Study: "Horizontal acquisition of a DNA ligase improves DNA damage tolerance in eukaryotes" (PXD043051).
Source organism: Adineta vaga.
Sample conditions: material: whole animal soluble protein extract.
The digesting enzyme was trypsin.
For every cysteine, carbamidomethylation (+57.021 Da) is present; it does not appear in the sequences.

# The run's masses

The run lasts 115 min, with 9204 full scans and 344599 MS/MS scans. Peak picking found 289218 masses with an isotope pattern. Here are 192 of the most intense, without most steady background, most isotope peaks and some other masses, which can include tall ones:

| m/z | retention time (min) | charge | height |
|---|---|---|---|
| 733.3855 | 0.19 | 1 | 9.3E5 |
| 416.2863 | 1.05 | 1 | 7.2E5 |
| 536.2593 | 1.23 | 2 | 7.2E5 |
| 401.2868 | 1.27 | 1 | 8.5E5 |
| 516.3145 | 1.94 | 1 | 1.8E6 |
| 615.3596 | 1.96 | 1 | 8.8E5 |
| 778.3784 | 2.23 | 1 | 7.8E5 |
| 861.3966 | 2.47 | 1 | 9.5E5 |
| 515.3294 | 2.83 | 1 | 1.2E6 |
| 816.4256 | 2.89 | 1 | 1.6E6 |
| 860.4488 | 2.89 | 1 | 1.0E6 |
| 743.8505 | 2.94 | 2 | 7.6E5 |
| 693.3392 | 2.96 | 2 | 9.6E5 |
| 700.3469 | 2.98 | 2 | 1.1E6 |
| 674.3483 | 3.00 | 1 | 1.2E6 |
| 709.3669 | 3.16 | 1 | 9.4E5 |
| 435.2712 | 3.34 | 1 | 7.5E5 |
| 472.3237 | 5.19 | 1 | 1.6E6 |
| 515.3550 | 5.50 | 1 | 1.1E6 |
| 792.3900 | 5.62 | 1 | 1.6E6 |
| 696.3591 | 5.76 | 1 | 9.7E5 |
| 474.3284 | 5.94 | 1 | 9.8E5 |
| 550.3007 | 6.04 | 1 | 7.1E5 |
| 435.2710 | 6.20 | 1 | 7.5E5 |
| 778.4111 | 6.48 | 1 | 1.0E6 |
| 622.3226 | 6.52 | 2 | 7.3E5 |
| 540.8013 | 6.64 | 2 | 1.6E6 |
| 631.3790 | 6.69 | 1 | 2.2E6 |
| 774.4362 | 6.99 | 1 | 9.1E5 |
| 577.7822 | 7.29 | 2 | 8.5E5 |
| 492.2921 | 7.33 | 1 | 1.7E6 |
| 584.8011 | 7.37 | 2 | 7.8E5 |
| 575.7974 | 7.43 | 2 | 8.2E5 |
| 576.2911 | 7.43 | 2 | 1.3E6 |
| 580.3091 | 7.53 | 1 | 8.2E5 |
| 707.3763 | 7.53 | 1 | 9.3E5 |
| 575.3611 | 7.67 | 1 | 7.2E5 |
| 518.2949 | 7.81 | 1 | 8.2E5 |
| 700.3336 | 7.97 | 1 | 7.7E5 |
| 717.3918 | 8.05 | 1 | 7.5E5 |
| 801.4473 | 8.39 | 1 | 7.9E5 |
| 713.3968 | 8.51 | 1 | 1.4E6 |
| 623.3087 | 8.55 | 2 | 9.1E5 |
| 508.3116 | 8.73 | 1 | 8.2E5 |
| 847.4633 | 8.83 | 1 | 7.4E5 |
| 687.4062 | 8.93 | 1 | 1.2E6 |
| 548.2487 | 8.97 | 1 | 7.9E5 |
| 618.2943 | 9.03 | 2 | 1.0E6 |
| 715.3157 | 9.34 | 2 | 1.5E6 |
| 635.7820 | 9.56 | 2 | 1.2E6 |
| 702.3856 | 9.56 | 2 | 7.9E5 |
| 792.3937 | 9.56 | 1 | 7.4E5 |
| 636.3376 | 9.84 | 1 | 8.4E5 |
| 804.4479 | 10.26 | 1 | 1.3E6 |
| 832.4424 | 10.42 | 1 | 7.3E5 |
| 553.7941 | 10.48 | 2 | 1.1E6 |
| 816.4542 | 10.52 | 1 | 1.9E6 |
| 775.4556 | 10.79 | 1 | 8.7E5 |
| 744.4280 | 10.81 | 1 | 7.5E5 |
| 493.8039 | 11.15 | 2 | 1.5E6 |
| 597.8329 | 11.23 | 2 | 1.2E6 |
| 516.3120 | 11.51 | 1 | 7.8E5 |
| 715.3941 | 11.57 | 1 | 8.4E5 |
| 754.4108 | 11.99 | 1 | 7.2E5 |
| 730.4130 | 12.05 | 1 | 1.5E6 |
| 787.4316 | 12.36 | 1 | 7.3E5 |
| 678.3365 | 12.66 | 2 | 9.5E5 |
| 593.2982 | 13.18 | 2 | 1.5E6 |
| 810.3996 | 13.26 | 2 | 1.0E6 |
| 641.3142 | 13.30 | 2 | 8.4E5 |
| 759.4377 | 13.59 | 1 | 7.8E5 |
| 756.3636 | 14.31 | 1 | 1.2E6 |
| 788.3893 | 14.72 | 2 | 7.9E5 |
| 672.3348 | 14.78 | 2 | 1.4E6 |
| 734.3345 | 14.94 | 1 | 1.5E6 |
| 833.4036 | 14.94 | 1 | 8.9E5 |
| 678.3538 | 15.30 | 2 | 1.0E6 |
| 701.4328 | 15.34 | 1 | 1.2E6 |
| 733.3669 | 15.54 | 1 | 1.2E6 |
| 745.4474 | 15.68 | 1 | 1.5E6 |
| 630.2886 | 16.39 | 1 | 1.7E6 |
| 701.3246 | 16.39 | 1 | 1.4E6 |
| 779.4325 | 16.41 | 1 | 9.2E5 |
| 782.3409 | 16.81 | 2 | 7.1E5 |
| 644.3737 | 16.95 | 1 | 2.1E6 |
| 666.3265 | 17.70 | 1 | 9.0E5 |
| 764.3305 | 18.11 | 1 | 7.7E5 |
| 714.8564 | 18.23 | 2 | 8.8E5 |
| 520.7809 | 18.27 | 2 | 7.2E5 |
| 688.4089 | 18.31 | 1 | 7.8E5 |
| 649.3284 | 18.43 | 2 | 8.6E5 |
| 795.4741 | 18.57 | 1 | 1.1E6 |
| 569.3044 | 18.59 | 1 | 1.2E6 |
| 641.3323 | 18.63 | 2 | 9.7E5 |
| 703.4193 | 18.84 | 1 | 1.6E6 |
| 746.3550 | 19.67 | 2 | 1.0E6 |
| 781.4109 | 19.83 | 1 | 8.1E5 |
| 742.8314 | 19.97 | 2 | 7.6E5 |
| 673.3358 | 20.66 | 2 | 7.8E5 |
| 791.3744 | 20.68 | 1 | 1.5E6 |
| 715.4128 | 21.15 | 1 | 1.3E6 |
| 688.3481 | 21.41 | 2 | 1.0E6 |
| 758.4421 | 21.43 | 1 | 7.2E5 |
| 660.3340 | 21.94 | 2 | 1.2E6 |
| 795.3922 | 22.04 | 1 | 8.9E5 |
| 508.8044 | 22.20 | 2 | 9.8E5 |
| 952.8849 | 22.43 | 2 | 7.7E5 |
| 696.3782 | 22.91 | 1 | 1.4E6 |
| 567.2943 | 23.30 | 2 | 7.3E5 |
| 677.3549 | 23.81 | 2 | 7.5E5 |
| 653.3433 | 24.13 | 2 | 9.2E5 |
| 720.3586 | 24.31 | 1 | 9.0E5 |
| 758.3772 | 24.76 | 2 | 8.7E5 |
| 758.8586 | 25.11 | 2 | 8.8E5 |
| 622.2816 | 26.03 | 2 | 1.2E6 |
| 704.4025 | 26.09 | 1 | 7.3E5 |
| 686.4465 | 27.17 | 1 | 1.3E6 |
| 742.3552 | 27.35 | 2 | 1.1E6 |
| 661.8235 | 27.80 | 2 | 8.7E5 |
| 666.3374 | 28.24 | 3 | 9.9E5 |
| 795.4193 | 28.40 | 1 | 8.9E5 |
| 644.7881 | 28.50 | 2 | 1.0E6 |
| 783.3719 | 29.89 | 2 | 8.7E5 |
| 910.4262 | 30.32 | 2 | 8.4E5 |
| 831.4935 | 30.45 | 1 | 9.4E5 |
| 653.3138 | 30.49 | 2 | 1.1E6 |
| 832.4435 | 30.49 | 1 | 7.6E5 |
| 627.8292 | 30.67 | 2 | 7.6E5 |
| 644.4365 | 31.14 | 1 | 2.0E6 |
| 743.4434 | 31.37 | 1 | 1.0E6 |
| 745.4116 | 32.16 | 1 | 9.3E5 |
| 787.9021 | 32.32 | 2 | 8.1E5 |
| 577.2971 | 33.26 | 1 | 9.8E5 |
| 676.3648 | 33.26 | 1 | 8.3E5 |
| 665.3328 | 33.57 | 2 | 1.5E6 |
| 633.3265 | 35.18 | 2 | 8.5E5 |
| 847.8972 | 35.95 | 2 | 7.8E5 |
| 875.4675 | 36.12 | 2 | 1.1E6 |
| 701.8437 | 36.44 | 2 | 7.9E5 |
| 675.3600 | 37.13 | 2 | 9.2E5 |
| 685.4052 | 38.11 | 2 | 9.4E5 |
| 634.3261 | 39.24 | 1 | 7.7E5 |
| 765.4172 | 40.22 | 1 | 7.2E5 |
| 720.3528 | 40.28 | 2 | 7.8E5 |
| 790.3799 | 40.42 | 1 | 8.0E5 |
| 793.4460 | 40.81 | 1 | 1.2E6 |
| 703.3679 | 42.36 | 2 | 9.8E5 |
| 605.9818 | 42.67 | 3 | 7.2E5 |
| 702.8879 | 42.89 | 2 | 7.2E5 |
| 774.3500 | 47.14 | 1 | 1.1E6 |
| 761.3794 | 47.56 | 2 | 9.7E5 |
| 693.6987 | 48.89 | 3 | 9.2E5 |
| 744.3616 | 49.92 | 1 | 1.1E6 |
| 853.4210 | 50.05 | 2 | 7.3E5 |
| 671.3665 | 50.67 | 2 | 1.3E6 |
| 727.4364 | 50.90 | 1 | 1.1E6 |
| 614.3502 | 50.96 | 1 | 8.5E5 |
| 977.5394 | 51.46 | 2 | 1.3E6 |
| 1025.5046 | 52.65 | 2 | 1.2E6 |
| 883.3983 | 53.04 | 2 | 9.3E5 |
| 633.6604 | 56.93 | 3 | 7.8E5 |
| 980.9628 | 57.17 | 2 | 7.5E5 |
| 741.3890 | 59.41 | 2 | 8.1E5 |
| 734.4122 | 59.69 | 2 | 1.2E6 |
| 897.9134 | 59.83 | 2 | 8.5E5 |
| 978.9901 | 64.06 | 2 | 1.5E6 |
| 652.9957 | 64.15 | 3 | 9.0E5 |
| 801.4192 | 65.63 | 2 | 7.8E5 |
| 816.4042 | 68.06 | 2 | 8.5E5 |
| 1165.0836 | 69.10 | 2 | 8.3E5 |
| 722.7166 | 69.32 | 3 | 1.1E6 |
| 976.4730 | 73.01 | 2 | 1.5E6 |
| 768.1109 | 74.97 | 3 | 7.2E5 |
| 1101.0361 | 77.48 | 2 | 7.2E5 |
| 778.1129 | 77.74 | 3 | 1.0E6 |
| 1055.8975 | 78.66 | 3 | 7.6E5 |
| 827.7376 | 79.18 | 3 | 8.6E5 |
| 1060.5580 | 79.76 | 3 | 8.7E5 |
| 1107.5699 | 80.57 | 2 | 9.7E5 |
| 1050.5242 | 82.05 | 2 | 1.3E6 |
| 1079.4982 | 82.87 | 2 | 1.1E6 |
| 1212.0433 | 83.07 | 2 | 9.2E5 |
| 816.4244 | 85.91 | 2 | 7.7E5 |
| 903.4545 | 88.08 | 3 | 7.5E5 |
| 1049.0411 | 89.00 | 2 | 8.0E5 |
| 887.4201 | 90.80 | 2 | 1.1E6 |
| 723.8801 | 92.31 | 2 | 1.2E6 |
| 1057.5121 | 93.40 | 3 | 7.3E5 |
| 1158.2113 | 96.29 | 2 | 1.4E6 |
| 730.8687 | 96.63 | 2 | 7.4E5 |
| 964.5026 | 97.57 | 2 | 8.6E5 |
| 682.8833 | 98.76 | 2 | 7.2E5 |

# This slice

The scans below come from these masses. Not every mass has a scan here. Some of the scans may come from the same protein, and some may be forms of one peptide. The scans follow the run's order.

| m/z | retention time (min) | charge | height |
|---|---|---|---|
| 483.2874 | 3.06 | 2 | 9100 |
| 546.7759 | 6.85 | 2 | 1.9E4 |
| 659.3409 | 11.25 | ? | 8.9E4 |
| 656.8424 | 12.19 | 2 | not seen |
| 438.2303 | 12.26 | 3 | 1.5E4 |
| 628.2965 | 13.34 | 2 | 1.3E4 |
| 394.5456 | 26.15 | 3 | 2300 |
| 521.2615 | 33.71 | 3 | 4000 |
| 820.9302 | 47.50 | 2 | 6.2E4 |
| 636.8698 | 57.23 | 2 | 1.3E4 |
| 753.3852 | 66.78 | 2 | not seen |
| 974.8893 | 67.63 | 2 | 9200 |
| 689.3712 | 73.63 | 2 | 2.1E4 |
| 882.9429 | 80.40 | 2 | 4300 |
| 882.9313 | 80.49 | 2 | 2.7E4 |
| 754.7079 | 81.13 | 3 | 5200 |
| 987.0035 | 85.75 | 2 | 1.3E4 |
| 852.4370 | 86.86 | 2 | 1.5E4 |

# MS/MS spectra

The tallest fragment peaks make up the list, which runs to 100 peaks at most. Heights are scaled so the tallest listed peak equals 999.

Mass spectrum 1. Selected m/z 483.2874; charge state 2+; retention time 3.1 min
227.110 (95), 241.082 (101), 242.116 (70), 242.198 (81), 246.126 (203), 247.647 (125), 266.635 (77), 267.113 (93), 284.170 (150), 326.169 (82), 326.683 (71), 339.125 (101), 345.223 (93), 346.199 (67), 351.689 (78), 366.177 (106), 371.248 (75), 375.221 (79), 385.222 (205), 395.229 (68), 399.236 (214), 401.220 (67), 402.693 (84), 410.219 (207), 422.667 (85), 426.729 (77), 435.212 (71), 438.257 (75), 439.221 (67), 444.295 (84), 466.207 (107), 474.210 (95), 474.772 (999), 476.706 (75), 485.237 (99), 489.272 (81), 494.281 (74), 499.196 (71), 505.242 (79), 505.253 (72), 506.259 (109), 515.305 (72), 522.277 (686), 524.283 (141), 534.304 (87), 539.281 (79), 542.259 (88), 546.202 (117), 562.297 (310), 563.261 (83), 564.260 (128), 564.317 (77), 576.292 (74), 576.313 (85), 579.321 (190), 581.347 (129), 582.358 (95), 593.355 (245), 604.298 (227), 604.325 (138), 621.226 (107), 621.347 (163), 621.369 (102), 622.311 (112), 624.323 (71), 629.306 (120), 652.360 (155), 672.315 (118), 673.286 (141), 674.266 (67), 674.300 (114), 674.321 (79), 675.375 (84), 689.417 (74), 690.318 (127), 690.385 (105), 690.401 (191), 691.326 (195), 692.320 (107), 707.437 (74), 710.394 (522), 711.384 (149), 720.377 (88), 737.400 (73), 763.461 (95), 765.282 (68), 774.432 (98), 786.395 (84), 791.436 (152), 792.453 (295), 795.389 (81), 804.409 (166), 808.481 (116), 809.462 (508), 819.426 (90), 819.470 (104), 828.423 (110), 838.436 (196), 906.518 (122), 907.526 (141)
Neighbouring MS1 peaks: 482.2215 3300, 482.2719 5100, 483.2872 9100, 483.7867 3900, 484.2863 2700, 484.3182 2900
Possible identities:
1. RVEHVLGR, likely
Protein: Dynein heavy chain, cytoplasmic (EDS130_LOCUS21755, A0A814RNX3, Adineta ricciae), if the peptide is right
Identified fragments: 345.223 [y3], 366.177 [internal-VEH], 385.222 [b3], 444.295 [y4], 474.772 [prec-NH3 2+], 494.281 [a4], 505.253 [b4-NH3], 522.277 [b4], 564.317 [y5-NH3], 581.347 [y5], 593.355 [a5], 604.325 [b5-NH3], 621.347 [b5], 710.394 [y6], 774.432 [b7-NH3], 809.462 [y7]

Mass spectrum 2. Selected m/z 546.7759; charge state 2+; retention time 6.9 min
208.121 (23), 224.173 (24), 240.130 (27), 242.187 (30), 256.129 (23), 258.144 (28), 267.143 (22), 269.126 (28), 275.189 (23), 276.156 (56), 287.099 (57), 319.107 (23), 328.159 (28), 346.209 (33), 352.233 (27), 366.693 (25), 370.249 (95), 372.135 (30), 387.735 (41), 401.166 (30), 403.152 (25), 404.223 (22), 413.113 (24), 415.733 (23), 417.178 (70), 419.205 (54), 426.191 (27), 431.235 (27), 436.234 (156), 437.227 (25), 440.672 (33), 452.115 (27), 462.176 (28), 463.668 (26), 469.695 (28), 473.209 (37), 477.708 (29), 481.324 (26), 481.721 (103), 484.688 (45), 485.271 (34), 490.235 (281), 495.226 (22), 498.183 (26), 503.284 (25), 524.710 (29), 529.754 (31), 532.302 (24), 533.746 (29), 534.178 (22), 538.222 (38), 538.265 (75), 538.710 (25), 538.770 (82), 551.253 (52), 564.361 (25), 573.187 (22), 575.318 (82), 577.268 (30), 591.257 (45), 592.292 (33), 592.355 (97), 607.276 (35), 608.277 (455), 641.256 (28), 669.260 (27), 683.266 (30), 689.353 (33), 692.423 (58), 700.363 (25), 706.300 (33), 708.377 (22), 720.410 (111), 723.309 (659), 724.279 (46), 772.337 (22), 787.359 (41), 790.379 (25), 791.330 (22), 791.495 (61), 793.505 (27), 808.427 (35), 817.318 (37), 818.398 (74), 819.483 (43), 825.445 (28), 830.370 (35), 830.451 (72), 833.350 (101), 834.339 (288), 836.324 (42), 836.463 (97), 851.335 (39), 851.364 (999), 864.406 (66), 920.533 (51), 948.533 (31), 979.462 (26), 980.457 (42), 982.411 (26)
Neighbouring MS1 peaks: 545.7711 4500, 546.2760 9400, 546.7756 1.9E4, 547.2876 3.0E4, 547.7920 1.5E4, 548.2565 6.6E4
Possible identities:
1. LKQDGDNFR, near certain
Protein: Dynein heavy chain, cytoplasmic (EDS130_LOCUS21755, A0A814RNX3, Adineta ricciae)
Identified fragments: 224.173 [b2-H2O], 242.187 [b2], 287.099 [internal-GDN], 352.233 [b3-H2O], 370.249 [b3], 417.178 [y7-H2O 2+], 419.205 [y3-NH3], 426.191 [y7 2+], 436.234 [y3], 481.721 [y8-NH3 2+], 485.271 [b4], 490.235 [y8 2+], 538.265 [prec-NH3 2+], 538.770 [prec-NH3 2+ iso1], 551.253 [y4], 591.257 [y5-NH3], 608.277 [y5], 723.309 [y6], 833.350 [y7-H2O], 834.339 [y7-NH3], 851.364 [y7], 979.462 [y8]

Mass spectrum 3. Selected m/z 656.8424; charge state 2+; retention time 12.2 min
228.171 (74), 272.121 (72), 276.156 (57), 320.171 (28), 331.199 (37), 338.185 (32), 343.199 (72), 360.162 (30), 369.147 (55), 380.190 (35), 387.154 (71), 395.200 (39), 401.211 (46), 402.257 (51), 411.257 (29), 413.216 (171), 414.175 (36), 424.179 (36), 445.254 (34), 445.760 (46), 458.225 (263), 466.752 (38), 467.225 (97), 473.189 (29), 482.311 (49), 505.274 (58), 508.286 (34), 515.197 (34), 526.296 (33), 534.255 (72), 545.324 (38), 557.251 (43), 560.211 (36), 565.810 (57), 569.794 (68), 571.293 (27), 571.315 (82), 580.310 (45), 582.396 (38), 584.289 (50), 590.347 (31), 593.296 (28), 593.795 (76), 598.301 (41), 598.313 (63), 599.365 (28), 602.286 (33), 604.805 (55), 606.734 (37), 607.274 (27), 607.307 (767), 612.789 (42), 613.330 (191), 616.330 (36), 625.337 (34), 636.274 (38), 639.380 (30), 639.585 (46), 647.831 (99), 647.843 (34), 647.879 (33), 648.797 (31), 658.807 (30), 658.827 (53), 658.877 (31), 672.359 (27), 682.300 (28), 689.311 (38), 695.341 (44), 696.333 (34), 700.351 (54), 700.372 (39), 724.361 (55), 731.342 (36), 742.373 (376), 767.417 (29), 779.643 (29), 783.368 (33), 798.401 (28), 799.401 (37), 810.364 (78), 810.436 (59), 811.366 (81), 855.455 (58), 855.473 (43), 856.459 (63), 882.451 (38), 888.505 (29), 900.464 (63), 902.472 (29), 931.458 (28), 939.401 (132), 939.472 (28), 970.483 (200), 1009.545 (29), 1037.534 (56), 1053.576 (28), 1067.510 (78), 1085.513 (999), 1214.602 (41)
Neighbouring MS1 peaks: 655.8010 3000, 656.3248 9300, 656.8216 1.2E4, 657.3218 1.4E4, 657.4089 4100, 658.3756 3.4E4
Possible identities:
1. VKDDIESLHEK, near certain
Protein: Dynein heavy chain, cytoplasmic (EDS130_LOCUS21755, A0A814RNX3, Adineta ricciae)
Identified fragments: 228.171 [b2], 276.156 [y2], 320.171 [internal-SLH-H2O], 338.185 [internal-SLH], 343.199 [b3], 395.200 [y3-H2O], 413.216 [y3], 458.225 [b4], 467.225 [internal-ESLH], 473.189 [internal-DDIE], 508.286 [y4-H2O], 526.296 [y4], 534.255 [y9-H2O 2+], 571.315 [b5], 598.301 [y10-H2O 2+], 607.307 [y10 2+], 613.330 [y5], 647.831 [prec-H2O 2+], 672.359 [a6], 700.351 [b6], 724.361 [y6-H2O], 742.373 [y6], 855.455 [y7], 856.459 [y7 iso1], 882.451 [b8-H2O], 900.464 [b8], 970.483 [y8], 1037.534 [b9], 1067.510 [y9-H2O], 1085.513 [y9]

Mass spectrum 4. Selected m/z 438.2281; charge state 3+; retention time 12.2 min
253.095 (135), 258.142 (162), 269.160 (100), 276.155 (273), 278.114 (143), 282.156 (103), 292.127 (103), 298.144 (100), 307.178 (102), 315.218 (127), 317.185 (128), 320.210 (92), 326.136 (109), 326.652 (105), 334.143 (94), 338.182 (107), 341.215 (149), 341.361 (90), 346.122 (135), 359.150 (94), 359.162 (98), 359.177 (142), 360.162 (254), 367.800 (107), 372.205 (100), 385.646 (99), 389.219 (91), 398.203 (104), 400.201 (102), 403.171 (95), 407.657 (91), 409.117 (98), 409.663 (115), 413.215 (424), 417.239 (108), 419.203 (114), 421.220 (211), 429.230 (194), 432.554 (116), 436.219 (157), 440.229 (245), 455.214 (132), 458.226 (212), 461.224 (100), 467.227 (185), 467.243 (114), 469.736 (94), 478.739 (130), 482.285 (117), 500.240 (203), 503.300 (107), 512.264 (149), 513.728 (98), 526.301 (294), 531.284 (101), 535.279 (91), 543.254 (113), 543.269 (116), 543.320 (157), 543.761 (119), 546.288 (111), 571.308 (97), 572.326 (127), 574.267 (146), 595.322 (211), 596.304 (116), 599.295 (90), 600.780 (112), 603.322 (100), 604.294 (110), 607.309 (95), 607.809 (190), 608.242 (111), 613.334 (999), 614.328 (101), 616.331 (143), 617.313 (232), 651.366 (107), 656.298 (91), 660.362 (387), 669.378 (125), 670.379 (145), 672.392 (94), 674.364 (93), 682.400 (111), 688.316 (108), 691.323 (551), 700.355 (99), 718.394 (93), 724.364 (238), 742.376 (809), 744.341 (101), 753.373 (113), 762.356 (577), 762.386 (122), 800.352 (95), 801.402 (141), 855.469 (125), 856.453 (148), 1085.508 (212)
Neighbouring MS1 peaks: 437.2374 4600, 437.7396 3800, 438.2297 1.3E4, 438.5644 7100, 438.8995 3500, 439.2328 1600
The same neutral mass as scan 3, at another charge and at about the same time. Shared peaks include that scan's y2, y3, y4, y5, y6, y7, y9 and y10 2+.
Possible identities:
1. VKDDIESLHEK, near certain
Protein: Dynein heavy chain, cytoplasmic (EDS130_LOCUS21755, A0A814RNX3, Adineta ricciae)
Identified fragments: 258.142 [y2-H2O], 276.155 [y2], 338.182 [internal-SLH], 413.215 [y3], 432.554 [prec-NH3 3+], 458.226 [b4], 467.227 [internal-ESLH], 526.301 [y4], 543.254 [y9 2+], 543.320 [a5], 543.761 [y9 2+ iso1], 571.308 [b5], 595.322 [y5-H2O], 596.304 [y5-NH3], 607.309 [y10 2+], 613.334 [y5], 700.355 [b6], 724.364 [y6-H2O], 742.376 [y6], 855.469 [y7], 1085.508 [y9]

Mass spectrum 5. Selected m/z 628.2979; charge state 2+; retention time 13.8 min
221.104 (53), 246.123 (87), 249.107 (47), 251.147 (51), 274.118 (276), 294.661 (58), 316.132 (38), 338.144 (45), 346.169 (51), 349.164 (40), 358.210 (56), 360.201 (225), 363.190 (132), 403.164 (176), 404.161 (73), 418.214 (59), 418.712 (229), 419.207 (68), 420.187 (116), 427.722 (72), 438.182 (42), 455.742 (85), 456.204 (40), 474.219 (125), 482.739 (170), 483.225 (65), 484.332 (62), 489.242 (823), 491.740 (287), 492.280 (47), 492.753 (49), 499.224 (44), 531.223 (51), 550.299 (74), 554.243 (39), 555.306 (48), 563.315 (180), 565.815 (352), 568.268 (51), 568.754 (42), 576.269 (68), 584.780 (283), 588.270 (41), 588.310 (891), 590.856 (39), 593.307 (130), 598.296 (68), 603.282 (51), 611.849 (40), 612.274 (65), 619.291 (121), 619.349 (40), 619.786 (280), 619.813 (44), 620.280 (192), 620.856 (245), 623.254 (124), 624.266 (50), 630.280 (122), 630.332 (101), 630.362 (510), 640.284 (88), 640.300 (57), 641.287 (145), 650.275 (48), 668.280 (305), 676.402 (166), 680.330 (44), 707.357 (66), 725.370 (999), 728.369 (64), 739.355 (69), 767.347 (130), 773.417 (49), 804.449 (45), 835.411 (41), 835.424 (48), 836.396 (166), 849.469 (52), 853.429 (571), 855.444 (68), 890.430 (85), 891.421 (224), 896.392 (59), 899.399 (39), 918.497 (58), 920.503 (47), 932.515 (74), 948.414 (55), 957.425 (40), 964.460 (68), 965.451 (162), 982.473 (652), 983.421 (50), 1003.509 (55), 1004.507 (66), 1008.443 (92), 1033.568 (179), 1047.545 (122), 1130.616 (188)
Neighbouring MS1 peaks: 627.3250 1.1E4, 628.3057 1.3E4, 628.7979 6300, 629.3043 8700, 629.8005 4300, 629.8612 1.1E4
Possible identities:
1. SWEQHVEGQR, near certain
Protein: Dynein heavy chain, cytoplasmic (EDS130_LOCUS21755, A0A814RNX3, Adineta ricciae)
Identified fragments: 246.123 [a2], 274.118 [b2], 294.661 [y5 2+], 316.132 [internal-WE], 360.201 [y3], 363.190 [y6 2+], 403.164 [b3], 418.214 [y7-H2O 2+], 482.739 [y8-H2O 2+], 483.225 [y8-NH3 2+], 489.242 [y4], 491.740 [y8 2+], 531.223 [b4], 576.269 [y9-NH3 2+], 584.780 [y9 2+], 588.310 [y5], 619.291 [prec-H2O 2+], 619.786 [prec-NH3 2+], 640.284 [a5], 650.275 [b5-H2O], 668.280 [b5], 707.357 [y6-H2O], 725.370 [y6], 739.355 [a6], 767.347 [b6], 835.411 [y7-H2O], 836.396 [y7-NH3], 853.429 [y7], 896.392 [b7], 964.460 [y8-H2O], 965.451 [y8-NH3], 982.473 [y8]

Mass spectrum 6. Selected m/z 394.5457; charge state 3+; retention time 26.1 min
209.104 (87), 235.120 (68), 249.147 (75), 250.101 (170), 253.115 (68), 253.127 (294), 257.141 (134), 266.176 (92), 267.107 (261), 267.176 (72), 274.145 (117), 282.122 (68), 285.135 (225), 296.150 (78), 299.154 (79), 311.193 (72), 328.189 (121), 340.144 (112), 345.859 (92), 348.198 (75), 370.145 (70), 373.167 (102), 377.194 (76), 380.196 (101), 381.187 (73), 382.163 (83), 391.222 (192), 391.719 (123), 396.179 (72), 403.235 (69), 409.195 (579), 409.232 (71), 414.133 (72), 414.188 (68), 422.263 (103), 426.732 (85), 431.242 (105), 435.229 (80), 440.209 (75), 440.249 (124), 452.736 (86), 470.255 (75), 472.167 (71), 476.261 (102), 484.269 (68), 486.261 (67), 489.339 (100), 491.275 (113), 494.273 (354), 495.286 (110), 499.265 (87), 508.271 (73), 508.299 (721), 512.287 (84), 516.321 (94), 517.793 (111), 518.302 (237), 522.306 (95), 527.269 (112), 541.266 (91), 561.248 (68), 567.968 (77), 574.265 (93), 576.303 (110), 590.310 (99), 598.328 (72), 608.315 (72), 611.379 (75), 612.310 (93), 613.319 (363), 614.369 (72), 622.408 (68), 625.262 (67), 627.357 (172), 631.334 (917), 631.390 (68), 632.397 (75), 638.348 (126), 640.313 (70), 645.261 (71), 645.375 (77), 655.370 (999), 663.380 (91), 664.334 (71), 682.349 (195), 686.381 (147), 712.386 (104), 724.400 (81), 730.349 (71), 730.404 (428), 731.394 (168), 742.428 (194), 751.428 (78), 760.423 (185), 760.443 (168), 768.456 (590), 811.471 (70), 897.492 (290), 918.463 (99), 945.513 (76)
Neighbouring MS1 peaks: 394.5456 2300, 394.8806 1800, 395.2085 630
Possible identities:
1. FHELFVRPH, near certain
Protein: Dynein heavy chain, cytoplasmic (EDS130_LOCUS21755, A0A814RNX3, Adineta ricciae)
Identified fragments: 235.120 [y2-H2O], 253.127 [y2], 257.141 [a2], 285.135 [b2], 328.189 [y5 2+], 380.196 [internal-HEL], 391.222 [y3-H2O], 409.232 [y3], 440.249 [y7-H2O 2+], 491.275 [y4-NH3], 499.265 [a4], 508.299 [y4], 527.269 [b4], 638.348 [y5-NH3], 655.370 [y5], 751.428 [y6-NH3], 768.456 [y6], 897.492 [y7]

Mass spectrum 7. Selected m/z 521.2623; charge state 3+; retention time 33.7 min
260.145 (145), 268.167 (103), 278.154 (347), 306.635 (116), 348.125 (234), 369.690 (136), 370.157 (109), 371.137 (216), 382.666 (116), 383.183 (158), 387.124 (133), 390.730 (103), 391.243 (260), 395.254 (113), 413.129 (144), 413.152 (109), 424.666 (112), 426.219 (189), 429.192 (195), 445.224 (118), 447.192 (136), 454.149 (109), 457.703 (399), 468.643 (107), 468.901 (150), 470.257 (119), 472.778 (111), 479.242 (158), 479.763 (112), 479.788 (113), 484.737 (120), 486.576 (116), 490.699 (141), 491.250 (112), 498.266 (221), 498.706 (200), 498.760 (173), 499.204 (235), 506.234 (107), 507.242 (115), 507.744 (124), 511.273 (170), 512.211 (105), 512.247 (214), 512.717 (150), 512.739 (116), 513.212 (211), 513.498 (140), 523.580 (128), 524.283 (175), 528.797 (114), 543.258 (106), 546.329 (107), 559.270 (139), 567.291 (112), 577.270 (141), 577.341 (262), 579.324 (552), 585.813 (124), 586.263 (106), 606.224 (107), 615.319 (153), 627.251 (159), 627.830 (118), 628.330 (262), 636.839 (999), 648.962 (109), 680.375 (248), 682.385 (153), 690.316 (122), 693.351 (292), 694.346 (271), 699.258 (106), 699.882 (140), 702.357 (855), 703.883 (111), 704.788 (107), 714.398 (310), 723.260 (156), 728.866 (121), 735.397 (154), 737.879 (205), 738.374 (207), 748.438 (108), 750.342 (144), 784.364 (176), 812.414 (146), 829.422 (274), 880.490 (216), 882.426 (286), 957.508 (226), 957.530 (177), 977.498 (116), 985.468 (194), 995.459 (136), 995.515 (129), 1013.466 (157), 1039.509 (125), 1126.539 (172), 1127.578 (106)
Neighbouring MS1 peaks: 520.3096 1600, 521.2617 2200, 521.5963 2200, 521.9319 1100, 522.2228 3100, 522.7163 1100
Possible identities:
1. SAMDTVKDHSVLMK, near certain
Protein: Dynein heavy chain, cytoplasmic (EDS130_LOCUS21755, A0A814RNX3, Adineta ricciae)
Identified fragments: 260.145 [y2-H2O], 278.154 [y2], 348.125 [internal-MDT], 391.243 [y3], 447.192 [internal-MDTV], 470.257 [y8-H2O 2+], 528.797 [y9 2+], 577.270 [b11-H2O 2+], 577.341 [y5], 579.324 [y10 2+], 586.263 [b11 2+], 627.830 [y11-H2O 2+], 628.330 [y11-NH3 2+], 636.839 [y11 2+], 693.351 [y12-H2O 2+], 702.357 [y12 2+], 714.398 [y6], 728.866 [y13-H2O 2+], 737.879 [y13 2+], 738.374 [y13 2+ iso1], 829.422 [y7], 957.508 [y8]

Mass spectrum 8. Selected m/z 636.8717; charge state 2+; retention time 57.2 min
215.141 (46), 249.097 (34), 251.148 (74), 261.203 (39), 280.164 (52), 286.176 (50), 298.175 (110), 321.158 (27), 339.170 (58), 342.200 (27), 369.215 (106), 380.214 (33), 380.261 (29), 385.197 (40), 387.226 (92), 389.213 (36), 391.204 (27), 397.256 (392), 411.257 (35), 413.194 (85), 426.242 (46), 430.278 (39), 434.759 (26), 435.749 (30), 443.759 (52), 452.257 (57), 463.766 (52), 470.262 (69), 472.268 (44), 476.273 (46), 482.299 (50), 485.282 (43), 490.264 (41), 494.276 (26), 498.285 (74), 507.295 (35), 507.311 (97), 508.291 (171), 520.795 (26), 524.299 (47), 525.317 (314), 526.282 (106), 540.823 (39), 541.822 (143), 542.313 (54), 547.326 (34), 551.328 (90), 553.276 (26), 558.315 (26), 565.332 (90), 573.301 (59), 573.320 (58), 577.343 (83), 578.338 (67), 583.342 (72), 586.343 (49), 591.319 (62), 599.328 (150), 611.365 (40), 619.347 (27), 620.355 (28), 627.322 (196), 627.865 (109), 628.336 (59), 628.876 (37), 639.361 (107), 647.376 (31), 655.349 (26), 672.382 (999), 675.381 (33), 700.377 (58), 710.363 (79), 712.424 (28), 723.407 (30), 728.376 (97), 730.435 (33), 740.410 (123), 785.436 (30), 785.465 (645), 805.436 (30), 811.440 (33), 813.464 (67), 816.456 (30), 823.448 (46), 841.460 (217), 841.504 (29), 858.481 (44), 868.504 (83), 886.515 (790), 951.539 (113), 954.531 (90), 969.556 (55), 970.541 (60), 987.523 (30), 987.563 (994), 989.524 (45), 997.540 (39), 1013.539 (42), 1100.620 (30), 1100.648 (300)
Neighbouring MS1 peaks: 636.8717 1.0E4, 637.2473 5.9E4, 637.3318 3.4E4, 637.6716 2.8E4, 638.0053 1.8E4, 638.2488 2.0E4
Possible identities:
1. TALTTIFQHLK, near certain
Protein: Dynein heavy chain, cytoplasmic (EDS130_LOCUS21755, A0A814RNX3, Adineta ricciae)
Identified fragments: 215.141 [internal-LT], 251.148 [internal-HL], 286.176 [b3], 369.215 [b4-H2O], 387.226 [b4], 397.256 [y3], 413.194 [internal-FQH], 434.759 [y7-H2O 2+], 443.759 [y7 2+], 470.262 [b5-H2O], 485.282 [y8-H2O 2+], 490.264 [internal-TIFQ], 508.291 [y4-NH3], 525.317 [y4], 541.822 [y9-H2O 2+], 542.313 [y9-NH3 2+], 577.343 [y10-H2O 2+], 583.342 [b6-H2O], 586.343 [y10 2+], 627.865 [prec-H2O 2+], 655.349 [y5-NH3], 672.382 [y5], 785.465 [y6], 858.481 [b8-H2O], 868.504 [y7-H2O], 886.515 [y7], 969.556 [y8-H2O], 970.541 [y8-NH3], 987.563 [y8], 1013.539 [b9], 1100.648 [y9]

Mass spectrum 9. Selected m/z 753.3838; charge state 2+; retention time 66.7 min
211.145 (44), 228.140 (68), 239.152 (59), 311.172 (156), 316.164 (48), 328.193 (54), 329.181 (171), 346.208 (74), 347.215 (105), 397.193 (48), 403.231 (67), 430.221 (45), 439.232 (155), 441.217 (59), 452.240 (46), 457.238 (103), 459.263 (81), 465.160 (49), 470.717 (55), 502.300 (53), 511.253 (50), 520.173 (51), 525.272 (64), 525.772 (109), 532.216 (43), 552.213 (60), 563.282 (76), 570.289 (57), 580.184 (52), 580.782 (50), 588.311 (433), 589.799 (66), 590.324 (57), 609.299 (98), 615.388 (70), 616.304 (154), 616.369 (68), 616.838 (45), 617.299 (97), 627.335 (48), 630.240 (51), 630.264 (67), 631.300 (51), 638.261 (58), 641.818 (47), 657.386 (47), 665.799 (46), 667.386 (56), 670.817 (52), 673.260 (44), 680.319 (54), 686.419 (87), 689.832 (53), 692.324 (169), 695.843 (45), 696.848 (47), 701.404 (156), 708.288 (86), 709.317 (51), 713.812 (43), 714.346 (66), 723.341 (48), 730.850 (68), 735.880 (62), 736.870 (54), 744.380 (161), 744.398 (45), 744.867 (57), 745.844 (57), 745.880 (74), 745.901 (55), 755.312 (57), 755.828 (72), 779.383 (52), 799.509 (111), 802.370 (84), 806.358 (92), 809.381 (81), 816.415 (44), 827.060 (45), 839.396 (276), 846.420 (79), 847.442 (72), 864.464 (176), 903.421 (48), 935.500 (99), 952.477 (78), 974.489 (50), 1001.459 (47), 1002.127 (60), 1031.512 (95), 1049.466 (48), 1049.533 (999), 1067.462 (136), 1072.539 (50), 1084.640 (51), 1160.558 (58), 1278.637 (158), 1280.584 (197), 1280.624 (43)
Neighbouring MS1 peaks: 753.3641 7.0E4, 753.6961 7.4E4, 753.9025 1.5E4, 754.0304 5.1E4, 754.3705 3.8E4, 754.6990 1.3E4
Possible identities:
1. LNTQPLFEEWTK, near certain
Protein: Dynein heavy chain, cytoplasmic (EDS130_LOCUS21755, A0A814RNX3, Adineta ricciae)
Identified fragments: 311.172 [b3-H2O], 329.181 [b3], 439.232 [b4-H2O], 457.238 [b4], 525.272 [y8 2+], 563.282 [y4], 580.782 [y9-NH3 2+], 631.300 [y10-NH3 2+], 667.386 [b6], 692.324 [y5], 696.848 [y11 2+], 744.380 [prec-H2O 2+], 744.867 [prec-NH3 2+], 839.396 [y6], 952.477 [y7], 1031.512 [y8-H2O], 1049.533 [y8], 1072.539 [b9], 1160.558 [y9-NH3], 1278.637 [y10]

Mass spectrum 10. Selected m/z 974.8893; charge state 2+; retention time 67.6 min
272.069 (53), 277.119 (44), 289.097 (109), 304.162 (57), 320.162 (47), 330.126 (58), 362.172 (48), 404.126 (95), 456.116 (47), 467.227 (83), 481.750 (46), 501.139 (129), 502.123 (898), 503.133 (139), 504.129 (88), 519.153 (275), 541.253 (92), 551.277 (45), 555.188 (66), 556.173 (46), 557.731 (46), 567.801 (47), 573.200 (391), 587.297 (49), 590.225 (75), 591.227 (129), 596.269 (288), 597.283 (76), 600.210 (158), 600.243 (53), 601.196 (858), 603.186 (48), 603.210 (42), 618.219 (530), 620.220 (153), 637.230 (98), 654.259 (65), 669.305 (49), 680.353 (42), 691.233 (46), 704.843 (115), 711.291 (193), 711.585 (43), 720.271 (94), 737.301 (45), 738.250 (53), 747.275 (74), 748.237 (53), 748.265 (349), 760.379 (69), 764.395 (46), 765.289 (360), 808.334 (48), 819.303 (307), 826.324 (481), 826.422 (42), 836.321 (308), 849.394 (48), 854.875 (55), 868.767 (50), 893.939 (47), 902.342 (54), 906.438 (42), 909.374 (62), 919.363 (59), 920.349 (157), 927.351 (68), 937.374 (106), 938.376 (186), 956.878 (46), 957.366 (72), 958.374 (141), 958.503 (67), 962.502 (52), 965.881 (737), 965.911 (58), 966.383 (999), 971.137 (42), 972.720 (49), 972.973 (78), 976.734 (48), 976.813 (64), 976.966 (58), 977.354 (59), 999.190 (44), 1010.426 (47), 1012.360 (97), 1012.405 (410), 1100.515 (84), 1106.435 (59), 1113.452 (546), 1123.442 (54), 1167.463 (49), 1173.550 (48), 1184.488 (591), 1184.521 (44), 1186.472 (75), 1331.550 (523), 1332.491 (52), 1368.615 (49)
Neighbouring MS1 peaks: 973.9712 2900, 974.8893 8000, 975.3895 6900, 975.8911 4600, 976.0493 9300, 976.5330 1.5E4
Possible identities:
1. QCDDVFATWDDEYER, near certain
Protein: Dynein heavy chain, cytoplasmic (EDS130_LOCUS21755, A0A814RNX3, Adineta ricciae)
Identified fragments: 272.069 [b2-NH3], 289.097 [b2], 304.162 [y2], 320.162 [internal-FAT], 362.172 [internal-DVF], 404.126 [b3], 467.227 [y3], 501.139 [b4-H2O], 502.123 [b4-NH3], 519.153 [b4], 590.225 [a5], 596.269 [y4], 600.210 [b5-H2O], 601.196 [b5-NH3], 618.219 [b5], 711.291 [y5], 747.275 [b6-H2O], 748.265 [b6-NH3], 765.289 [b6], 808.334 [a7], 819.303 [b7-NH3], 826.324 [y6], 836.321 [b7], 902.342 [y14-NH3 2+], 909.374 [a8], 919.363 [b8-H2O], 920.349 [b8-NH3], 937.374 [b8], 965.881 [prec-H2O 2+], 966.383 [prec-NH3 2+], 1012.405 [y7], 1106.435 [b9-NH3], 1113.452 [y8], 1123.442 [b9], 1167.463 [y9-NH3], 1184.488 [y9], 1331.550 [y10]

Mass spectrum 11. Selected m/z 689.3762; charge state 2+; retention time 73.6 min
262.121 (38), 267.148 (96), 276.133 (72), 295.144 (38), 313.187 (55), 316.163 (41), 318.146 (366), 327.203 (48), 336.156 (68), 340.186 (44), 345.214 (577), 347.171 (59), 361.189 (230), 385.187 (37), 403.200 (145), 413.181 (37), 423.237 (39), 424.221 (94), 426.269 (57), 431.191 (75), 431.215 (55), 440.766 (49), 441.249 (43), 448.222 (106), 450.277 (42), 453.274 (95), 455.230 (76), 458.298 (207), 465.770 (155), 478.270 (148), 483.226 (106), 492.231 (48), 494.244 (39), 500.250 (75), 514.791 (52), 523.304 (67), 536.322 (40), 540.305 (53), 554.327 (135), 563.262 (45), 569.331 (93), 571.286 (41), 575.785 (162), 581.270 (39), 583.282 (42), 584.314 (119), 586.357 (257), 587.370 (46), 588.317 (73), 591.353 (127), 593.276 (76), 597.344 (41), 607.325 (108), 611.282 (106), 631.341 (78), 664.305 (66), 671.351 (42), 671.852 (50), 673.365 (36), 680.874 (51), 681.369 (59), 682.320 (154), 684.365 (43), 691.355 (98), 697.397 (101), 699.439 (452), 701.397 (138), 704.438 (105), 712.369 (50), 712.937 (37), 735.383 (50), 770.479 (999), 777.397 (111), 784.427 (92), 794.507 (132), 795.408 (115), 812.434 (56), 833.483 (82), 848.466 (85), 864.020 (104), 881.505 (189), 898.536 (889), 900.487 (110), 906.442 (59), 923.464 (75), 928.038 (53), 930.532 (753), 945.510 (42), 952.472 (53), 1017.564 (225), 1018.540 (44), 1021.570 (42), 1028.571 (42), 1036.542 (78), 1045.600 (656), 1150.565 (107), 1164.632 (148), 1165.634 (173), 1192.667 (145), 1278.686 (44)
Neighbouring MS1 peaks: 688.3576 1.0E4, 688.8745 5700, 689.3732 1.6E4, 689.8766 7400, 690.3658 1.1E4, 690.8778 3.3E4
Possible identities:
1. VNFSPEIIMLSK, near certain
Protein: Dynein heavy chain, cytoplasmic (EDS130_LOCUS21755, A0A814RNX3, Adineta ricciae)
Identified fragments: 361.189 [b3], 431.191 [b4-NH3], 448.222 [b4], 465.770 [y8 2+], 478.270 [y4], 591.353 [y5], 704.438 [y6], 833.483 [y7], 900.487 [b8], 930.532 [y8], 1017.564 [y9], 1164.632 [y10], 1165.634 [y10 iso1], 1278.686 [y11]

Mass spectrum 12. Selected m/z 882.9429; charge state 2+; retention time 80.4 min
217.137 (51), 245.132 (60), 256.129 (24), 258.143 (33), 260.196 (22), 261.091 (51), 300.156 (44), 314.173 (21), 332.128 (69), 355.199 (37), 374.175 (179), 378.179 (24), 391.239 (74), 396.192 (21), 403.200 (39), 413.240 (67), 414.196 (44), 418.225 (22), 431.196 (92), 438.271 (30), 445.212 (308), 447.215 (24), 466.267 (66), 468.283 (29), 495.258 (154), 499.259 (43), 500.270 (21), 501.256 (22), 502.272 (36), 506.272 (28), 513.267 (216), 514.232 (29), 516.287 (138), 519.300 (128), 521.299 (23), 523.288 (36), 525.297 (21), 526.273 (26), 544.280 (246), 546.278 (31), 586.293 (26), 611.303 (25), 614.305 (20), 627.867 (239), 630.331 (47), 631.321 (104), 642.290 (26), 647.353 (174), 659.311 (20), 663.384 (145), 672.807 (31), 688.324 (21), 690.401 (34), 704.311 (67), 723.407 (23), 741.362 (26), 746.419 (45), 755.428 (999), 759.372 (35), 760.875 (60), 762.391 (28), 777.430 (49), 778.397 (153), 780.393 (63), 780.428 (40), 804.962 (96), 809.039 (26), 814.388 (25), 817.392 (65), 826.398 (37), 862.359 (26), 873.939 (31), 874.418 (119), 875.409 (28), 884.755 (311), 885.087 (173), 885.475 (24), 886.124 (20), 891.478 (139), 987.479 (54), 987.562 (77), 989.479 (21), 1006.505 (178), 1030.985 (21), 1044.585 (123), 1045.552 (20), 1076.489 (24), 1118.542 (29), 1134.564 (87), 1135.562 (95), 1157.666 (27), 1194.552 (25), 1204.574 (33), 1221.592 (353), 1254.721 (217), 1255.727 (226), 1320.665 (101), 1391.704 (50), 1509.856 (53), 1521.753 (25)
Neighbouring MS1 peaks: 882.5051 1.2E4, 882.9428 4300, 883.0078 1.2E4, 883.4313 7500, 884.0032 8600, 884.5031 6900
Possible identities:
1. LMEAVSQDLMQQMLK, near certain
Protein: Dynein heavy chain, cytoplasmic (EDS130_LOCUS21755, A0A814RNX3, Adineta ricciae)
Identified fragments: 217.137 [a2], 245.132 [b2], 258.143 [internal-AVS], 260.196 [y2], 300.156 [internal-EAV], 332.128 [internal-MEA], 374.175 [b3], 391.239 [y3], 431.196 [internal-MEAV], 445.212 [b4], 502.272 [y4-NH3], 516.287 [a5], 519.300 [y4], 526.273 [b5-H2O], 544.280 [b5], 611.303 [y10 2+], 630.331 [y5-NH3], 631.321 [b6], 647.353 [y5], 741.362 [b7-H2O], 759.372 [b7], 760.875 [y13 2+], 778.397 [y6], 817.392 [y14-H2O 2+], 826.398 [y14 2+], 873.939 [prec-H2O 2+], 874.418 [prec-NH3 2+], 891.478 [y7], 987.479 [b9], 989.479 [y8-NH3], 1006.505 [y8], 1134.564 [y9], 1135.562 [y9 iso1], 1204.574 [y10-NH3], 1221.592 [y10], 1320.665 [y11], 1391.704 [y12]

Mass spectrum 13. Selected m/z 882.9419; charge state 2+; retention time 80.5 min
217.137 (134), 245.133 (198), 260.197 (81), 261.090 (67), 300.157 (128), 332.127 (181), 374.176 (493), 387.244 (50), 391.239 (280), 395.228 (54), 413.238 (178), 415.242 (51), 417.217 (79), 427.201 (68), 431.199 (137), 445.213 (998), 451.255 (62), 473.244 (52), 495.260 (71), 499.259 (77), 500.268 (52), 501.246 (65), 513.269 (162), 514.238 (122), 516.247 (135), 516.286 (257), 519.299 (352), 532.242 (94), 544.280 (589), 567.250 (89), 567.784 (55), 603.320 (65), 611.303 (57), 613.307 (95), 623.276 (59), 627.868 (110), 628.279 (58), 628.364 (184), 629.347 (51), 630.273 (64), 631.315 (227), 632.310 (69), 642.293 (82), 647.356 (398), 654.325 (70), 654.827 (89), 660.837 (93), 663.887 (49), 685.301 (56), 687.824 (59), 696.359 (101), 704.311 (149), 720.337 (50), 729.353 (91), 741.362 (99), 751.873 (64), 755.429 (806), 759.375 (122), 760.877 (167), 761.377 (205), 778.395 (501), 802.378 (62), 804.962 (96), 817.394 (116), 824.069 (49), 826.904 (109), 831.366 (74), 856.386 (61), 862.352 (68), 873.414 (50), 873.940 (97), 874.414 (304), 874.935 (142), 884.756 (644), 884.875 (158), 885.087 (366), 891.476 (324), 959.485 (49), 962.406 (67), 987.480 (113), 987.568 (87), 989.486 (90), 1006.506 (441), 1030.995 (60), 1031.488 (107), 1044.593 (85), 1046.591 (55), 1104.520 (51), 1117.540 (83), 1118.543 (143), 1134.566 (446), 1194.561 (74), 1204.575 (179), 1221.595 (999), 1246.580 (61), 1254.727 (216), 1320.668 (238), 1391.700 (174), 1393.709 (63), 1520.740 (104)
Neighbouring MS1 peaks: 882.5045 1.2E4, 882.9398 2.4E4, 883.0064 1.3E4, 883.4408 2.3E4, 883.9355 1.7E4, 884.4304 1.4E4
Same precursor as scan 12 and at about the same time. The peaks in common include scan 12's y7, y8, y9, y10, y10 2+, y11, y12 and y13 2+.
Possible identities:
1. LMEAVSQDLMQQMLK, near certain
Protein: Dynein heavy chain, cytoplasmic (EDS130_LOCUS21755, A0A814RNX3, Adineta ricciae)
Identified fragments: 217.137 [a2], 245.133 [b2], 260.197 [y2], 261.090 [internal-ME], 300.157 [internal-EAV], 332.127 [internal-MEA], 374.176 [b3], 391.239 [y3], 417.217 [a4], 427.201 [b4-H2O], 431.199 [internal-MEAV], 445.213 [b4], 501.246 [internal-LMQQ], 516.286 [a5], 519.299 [y4], 544.280 [b5], 567.784 [y9 2+], 603.320 [a6], 611.303 [y10 2+], 613.307 [b6-H2O], 631.315 [b6], 647.356 [y5], 660.837 [y11 2+], 696.359 [y12 2+], 741.362 [b7-H2O], 751.873 [y13-H2O 2+], 759.375 [b7], 760.877 [y13 2+], 761.377 [y6-NH3], 778.395 [y6], 817.394 [y14-H2O 2+], 856.386 [b8-H2O], 873.940 [prec-H2O 2+], 874.414 [b8], 891.476 [y7], 959.485 [a9], 987.480 [b9], 989.486 [y8-NH3], 1006.506 [y8], 1117.540 [y9-NH3], 1118.543 [b10], 1134.566 [y9], 1204.575 [y10-NH3], 1221.595 [y10], 1246.580 [b11], 1320.668 [y11], 1391.700 [y12], 1520.740 [y13]

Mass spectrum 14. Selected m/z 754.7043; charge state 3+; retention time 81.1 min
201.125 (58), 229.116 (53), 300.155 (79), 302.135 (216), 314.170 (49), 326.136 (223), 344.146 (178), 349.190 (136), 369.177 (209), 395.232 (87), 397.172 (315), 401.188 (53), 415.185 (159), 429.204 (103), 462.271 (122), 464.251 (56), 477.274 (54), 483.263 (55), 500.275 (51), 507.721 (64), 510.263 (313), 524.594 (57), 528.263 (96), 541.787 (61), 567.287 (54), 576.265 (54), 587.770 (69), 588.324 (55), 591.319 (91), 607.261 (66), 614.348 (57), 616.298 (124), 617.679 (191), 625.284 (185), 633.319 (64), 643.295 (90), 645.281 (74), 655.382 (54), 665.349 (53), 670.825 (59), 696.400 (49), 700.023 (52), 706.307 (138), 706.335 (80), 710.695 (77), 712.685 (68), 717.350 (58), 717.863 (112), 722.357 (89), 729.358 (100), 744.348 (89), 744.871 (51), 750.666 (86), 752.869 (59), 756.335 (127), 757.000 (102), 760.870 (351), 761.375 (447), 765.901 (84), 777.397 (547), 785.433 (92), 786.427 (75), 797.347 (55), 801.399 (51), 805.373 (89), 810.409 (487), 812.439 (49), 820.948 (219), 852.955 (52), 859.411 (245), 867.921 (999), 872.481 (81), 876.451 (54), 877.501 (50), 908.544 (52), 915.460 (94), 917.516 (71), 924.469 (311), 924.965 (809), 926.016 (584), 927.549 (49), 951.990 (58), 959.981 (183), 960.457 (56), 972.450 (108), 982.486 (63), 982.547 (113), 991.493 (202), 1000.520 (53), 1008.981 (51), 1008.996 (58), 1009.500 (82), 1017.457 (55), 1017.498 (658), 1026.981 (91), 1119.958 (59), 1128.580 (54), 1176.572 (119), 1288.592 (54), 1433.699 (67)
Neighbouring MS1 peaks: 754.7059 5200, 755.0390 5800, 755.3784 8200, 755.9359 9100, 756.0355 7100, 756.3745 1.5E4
Possible identities:
1. EVDALDVSKE[Methyl]GQD[Methyl]AWELAMK, toss-up
2. EVDALDVSKEGQD[Methyl]AWE[Methyl]LAMK, long shot
3. EVDALDVSK[Methyl]EGQD[Methyl]AWELAMK, long shot
Same sequence; the site is what is uncertain.
Protein: Dynein heavy chain, cytoplasmic (EDS130_LOCUS21755, A0A814RNX3, Adineta ricciae)
Identified fragments, taking the likeliest candidate: 201.125 [a2], 229.116 [b2], 300.155 [internal-DAL], 302.135 [internal-DVS], 314.170 [internal-ELA], 326.136 [b3-H2O], 344.146 [b3], 349.190 [y3], 397.172 [b4-H2O], 415.185 [b4], 462.271 [y4], 500.275 [a5], 510.263 [b5-H2O], 528.263 [b5], 591.319 [y5], 625.284 [b6-H2O], 643.295 [b6], 717.350 [y12 2+], 760.870 [y13 2+], 761.375 [y13 2+ iso1], 777.397 [y6], 801.399 [y14-H2O 2+], 810.409 [y14 2+], 859.411 [y15-NH3 2+], 867.921 [y15 2+], 915.460 [y16-H2O 2+], 924.469 [y16 2+], 959.981 [y17 2+], 960.457 [y8-NH3], 1008.981 [y18-NH3 2+], 1017.498 [y18 2+], 1288.592 [y11-NH3], 1433.699 [y12]

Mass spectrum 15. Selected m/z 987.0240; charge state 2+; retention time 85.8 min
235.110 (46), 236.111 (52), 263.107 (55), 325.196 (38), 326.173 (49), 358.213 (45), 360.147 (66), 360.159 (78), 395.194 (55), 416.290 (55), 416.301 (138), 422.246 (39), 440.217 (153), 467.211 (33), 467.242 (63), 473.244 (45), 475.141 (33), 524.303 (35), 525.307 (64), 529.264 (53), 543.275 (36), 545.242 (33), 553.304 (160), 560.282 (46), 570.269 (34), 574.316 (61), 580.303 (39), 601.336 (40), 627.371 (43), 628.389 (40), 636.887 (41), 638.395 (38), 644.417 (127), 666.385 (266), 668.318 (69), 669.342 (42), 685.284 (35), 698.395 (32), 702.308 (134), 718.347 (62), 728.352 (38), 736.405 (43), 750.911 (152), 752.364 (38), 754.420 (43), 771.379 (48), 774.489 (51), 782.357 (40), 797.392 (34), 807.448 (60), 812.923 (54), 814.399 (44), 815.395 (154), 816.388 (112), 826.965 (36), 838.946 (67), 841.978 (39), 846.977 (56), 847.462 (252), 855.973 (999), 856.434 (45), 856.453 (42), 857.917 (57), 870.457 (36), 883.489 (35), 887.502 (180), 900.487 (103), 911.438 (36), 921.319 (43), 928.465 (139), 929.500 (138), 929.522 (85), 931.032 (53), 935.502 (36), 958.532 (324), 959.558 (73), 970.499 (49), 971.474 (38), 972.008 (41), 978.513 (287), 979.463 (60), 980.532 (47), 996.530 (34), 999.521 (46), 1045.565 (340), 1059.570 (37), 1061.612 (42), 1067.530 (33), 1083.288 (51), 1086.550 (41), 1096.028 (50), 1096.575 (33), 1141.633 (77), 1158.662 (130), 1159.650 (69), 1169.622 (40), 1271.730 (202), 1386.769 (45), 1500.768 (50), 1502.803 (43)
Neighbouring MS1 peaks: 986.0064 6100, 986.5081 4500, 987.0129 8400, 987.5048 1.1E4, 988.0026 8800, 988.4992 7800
Possible identities:
1. DFPINDLLSANELDKIR, near certain
Protein: Dynein heavy chain, cytoplasmic (EDS130_LOCUS21755, A0A814RNX3, Adineta ricciae)
Identified fragments: 235.110 [a2], 263.107 [b2], 358.213 [internal-FPI], 360.159 [b3], 416.301 [y3], 440.217 [internal-PIND], 473.244 [b4], 627.371 [y5-NH3], 644.417 [y5], 666.385 [internal-PINDLL], 685.284 [b6-NH3], 702.308 [b6], 750.911 [y13 2+], 797.392 [b7-H2O], 807.448 [y14 2+], 815.395 [b7], 846.977 [y15-H2O 2+], 847.462 [y15-NH3 2+], 855.973 [y15 2+], 870.457 [y7-NH3], 887.502 [y7], 900.487 [a8], 911.438 [b8-NH3], 928.465 [b8], 929.500 [y16 2+], 958.532 [y8], 978.513 [prec-NH3 2+], 1045.565 [y9], 1086.550 [b10], 1141.633 [y10-NH3], 1158.662 [y10], 1271.730 [y11], 1386.769 [y12]

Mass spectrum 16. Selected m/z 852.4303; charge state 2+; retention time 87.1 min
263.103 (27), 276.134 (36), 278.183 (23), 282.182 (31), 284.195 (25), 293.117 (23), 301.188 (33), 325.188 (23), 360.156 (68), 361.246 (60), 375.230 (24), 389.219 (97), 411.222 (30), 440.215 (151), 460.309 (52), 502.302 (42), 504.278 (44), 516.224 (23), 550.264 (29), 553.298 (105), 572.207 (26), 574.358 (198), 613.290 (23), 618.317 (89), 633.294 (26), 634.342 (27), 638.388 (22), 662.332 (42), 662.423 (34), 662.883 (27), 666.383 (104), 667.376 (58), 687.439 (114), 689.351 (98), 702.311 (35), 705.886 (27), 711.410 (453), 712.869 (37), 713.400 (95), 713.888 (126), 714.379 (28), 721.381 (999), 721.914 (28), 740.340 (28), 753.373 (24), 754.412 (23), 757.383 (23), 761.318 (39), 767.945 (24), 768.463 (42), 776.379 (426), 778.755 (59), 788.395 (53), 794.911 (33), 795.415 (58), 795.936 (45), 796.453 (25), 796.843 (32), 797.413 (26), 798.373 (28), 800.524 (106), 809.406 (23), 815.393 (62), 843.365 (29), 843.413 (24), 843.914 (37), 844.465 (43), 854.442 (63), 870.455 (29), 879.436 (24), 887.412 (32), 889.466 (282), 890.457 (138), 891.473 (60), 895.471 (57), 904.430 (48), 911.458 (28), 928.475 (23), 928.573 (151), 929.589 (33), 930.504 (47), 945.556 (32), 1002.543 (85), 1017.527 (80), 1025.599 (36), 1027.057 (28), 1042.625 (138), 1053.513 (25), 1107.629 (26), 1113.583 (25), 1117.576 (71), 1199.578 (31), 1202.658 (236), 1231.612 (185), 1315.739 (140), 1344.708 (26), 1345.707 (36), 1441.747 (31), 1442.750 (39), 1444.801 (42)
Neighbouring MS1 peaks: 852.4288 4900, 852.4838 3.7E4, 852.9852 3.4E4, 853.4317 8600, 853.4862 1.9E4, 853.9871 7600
Compared with scan 15, the neutral mass is about 269.19 Da lighter. The peaks in common include scan 15's b2, b3, b6, b7 and b8. Shifted by that mass: scan 15's y5 to 375.230 (y3 here), y7 to 618.317 (y5 here), y8 to 689.351 (y6 here), y9 to 776.379 (y7 here), y10 to 889.466 (y8 here).
Possible identities:
1. DFPINDLLSANELDK, near certain
Protein: Dynein heavy chain, cytoplasmic (EDS130_LOCUS21755, A0A814RNX3, Adineta ricciae)
Identified fragments: 263.103 [b2], 325.188 [internal-PIN], 360.156 [b3], 375.230 [y3], 440.215 [internal-PIND], 553.298 [internal-PINDL], 618.317 [y5], 666.383 [internal-PINDLL], 689.351 [y6], 702.311 [b6], 712.869 [y13-NH3 2+], 721.381 [y13 2+], 776.379 [y7], 794.911 [y14 2+], 795.415 [y14 2+ iso1], 798.373 [b7-NH3], 815.393 [b7], 843.413 [prec-H2O 2+], 843.914 [prec-NH3 2+], 889.466 [y8], 911.458 [b8-NH3], 928.475 [b8], 1002.543 [y9], 1117.576 [y10], 1231.612 [y11], 1344.708 [y12], 1345.707 [y12 iso1], 1441.747 [y13], 1442.750 [y13 iso1]

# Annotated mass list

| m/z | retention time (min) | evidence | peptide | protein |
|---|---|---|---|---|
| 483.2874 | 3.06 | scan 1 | RVEHVLGR (uncertain) | Dynein heavy chain, cytoplasmic (A0A814RNX3), if the peptide is right |
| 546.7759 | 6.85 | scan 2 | LKQDGDNFR | Dynein heavy chain, cytoplasmic (A0A814RNX3) |
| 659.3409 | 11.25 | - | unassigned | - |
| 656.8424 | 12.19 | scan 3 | VKDDIESLHEK | Dynein heavy chain, cytoplasmic (A0A814RNX3) |
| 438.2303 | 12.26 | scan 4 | VKDDIESLHEK | Dynein heavy chain, cytoplasmic (A0A814RNX3) |
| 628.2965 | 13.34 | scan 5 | SWEQHVEGQR | Dynein heavy chain, cytoplasmic (A0A814RNX3) |
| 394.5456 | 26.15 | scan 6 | FHELFVRPH | Dynein heavy chain, cytoplasmic (A0A814RNX3) |
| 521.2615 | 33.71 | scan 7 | SAMDTVKDHSVLMK | Dynein heavy chain, cytoplasmic (A0A814RNX3) |
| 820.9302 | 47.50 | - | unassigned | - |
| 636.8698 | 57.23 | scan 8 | TALTTIFQHLK | Dynein heavy chain, cytoplasmic (A0A814RNX3) |
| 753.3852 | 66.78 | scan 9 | LNTQPLFEEWTK | Dynein heavy chain, cytoplasmic (A0A814RNX3) |
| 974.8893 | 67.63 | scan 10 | QCDDVFATWDDEYER | Dynein heavy chain, cytoplasmic (A0A814RNX3) |
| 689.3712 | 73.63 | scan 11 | VNFSPEIIMLSK | Dynein heavy chain, cytoplasmic (A0A814RNX3) |
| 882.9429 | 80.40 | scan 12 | LMEAVSQDLMQQMLK | Dynein heavy chain, cytoplasmic (A0A814RNX3) |
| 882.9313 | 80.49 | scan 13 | LMEAVSQDLMQQMLK | Dynein heavy chain, cytoplasmic (A0A814RNX3) |
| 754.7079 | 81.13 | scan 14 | EVDALDVSKE[Methyl]GQD[Methyl]AWELAMK (site uncertain) | Dynein heavy chain, cytoplasmic (A0A814RNX3) |
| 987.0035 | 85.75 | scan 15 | DFPINDLLSANELDKIR | Dynein heavy chain, cytoplasmic (A0A814RNX3) |
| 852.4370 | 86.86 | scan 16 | DFPINDLLSANELDK | Dynein heavy chain, cytoplasmic (A0A814RNX3) |

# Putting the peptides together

- Scans 2, 3, 4, 5, 6, 7, 8, 9, 10, 11, 12, 13, 14, 15 and 16: 13 peptides of Dynein heavy chain, cytoplasmic (EDS130_LOCUS21755, A0A814RNX3, Adineta ricciae). These scans cover residues 347-388, 403-417, 438-452, 569-588, 625-633, 649-659, 709-727, 730-741 and 772-783 of its 4684 residues. Scan 1 may belong here too.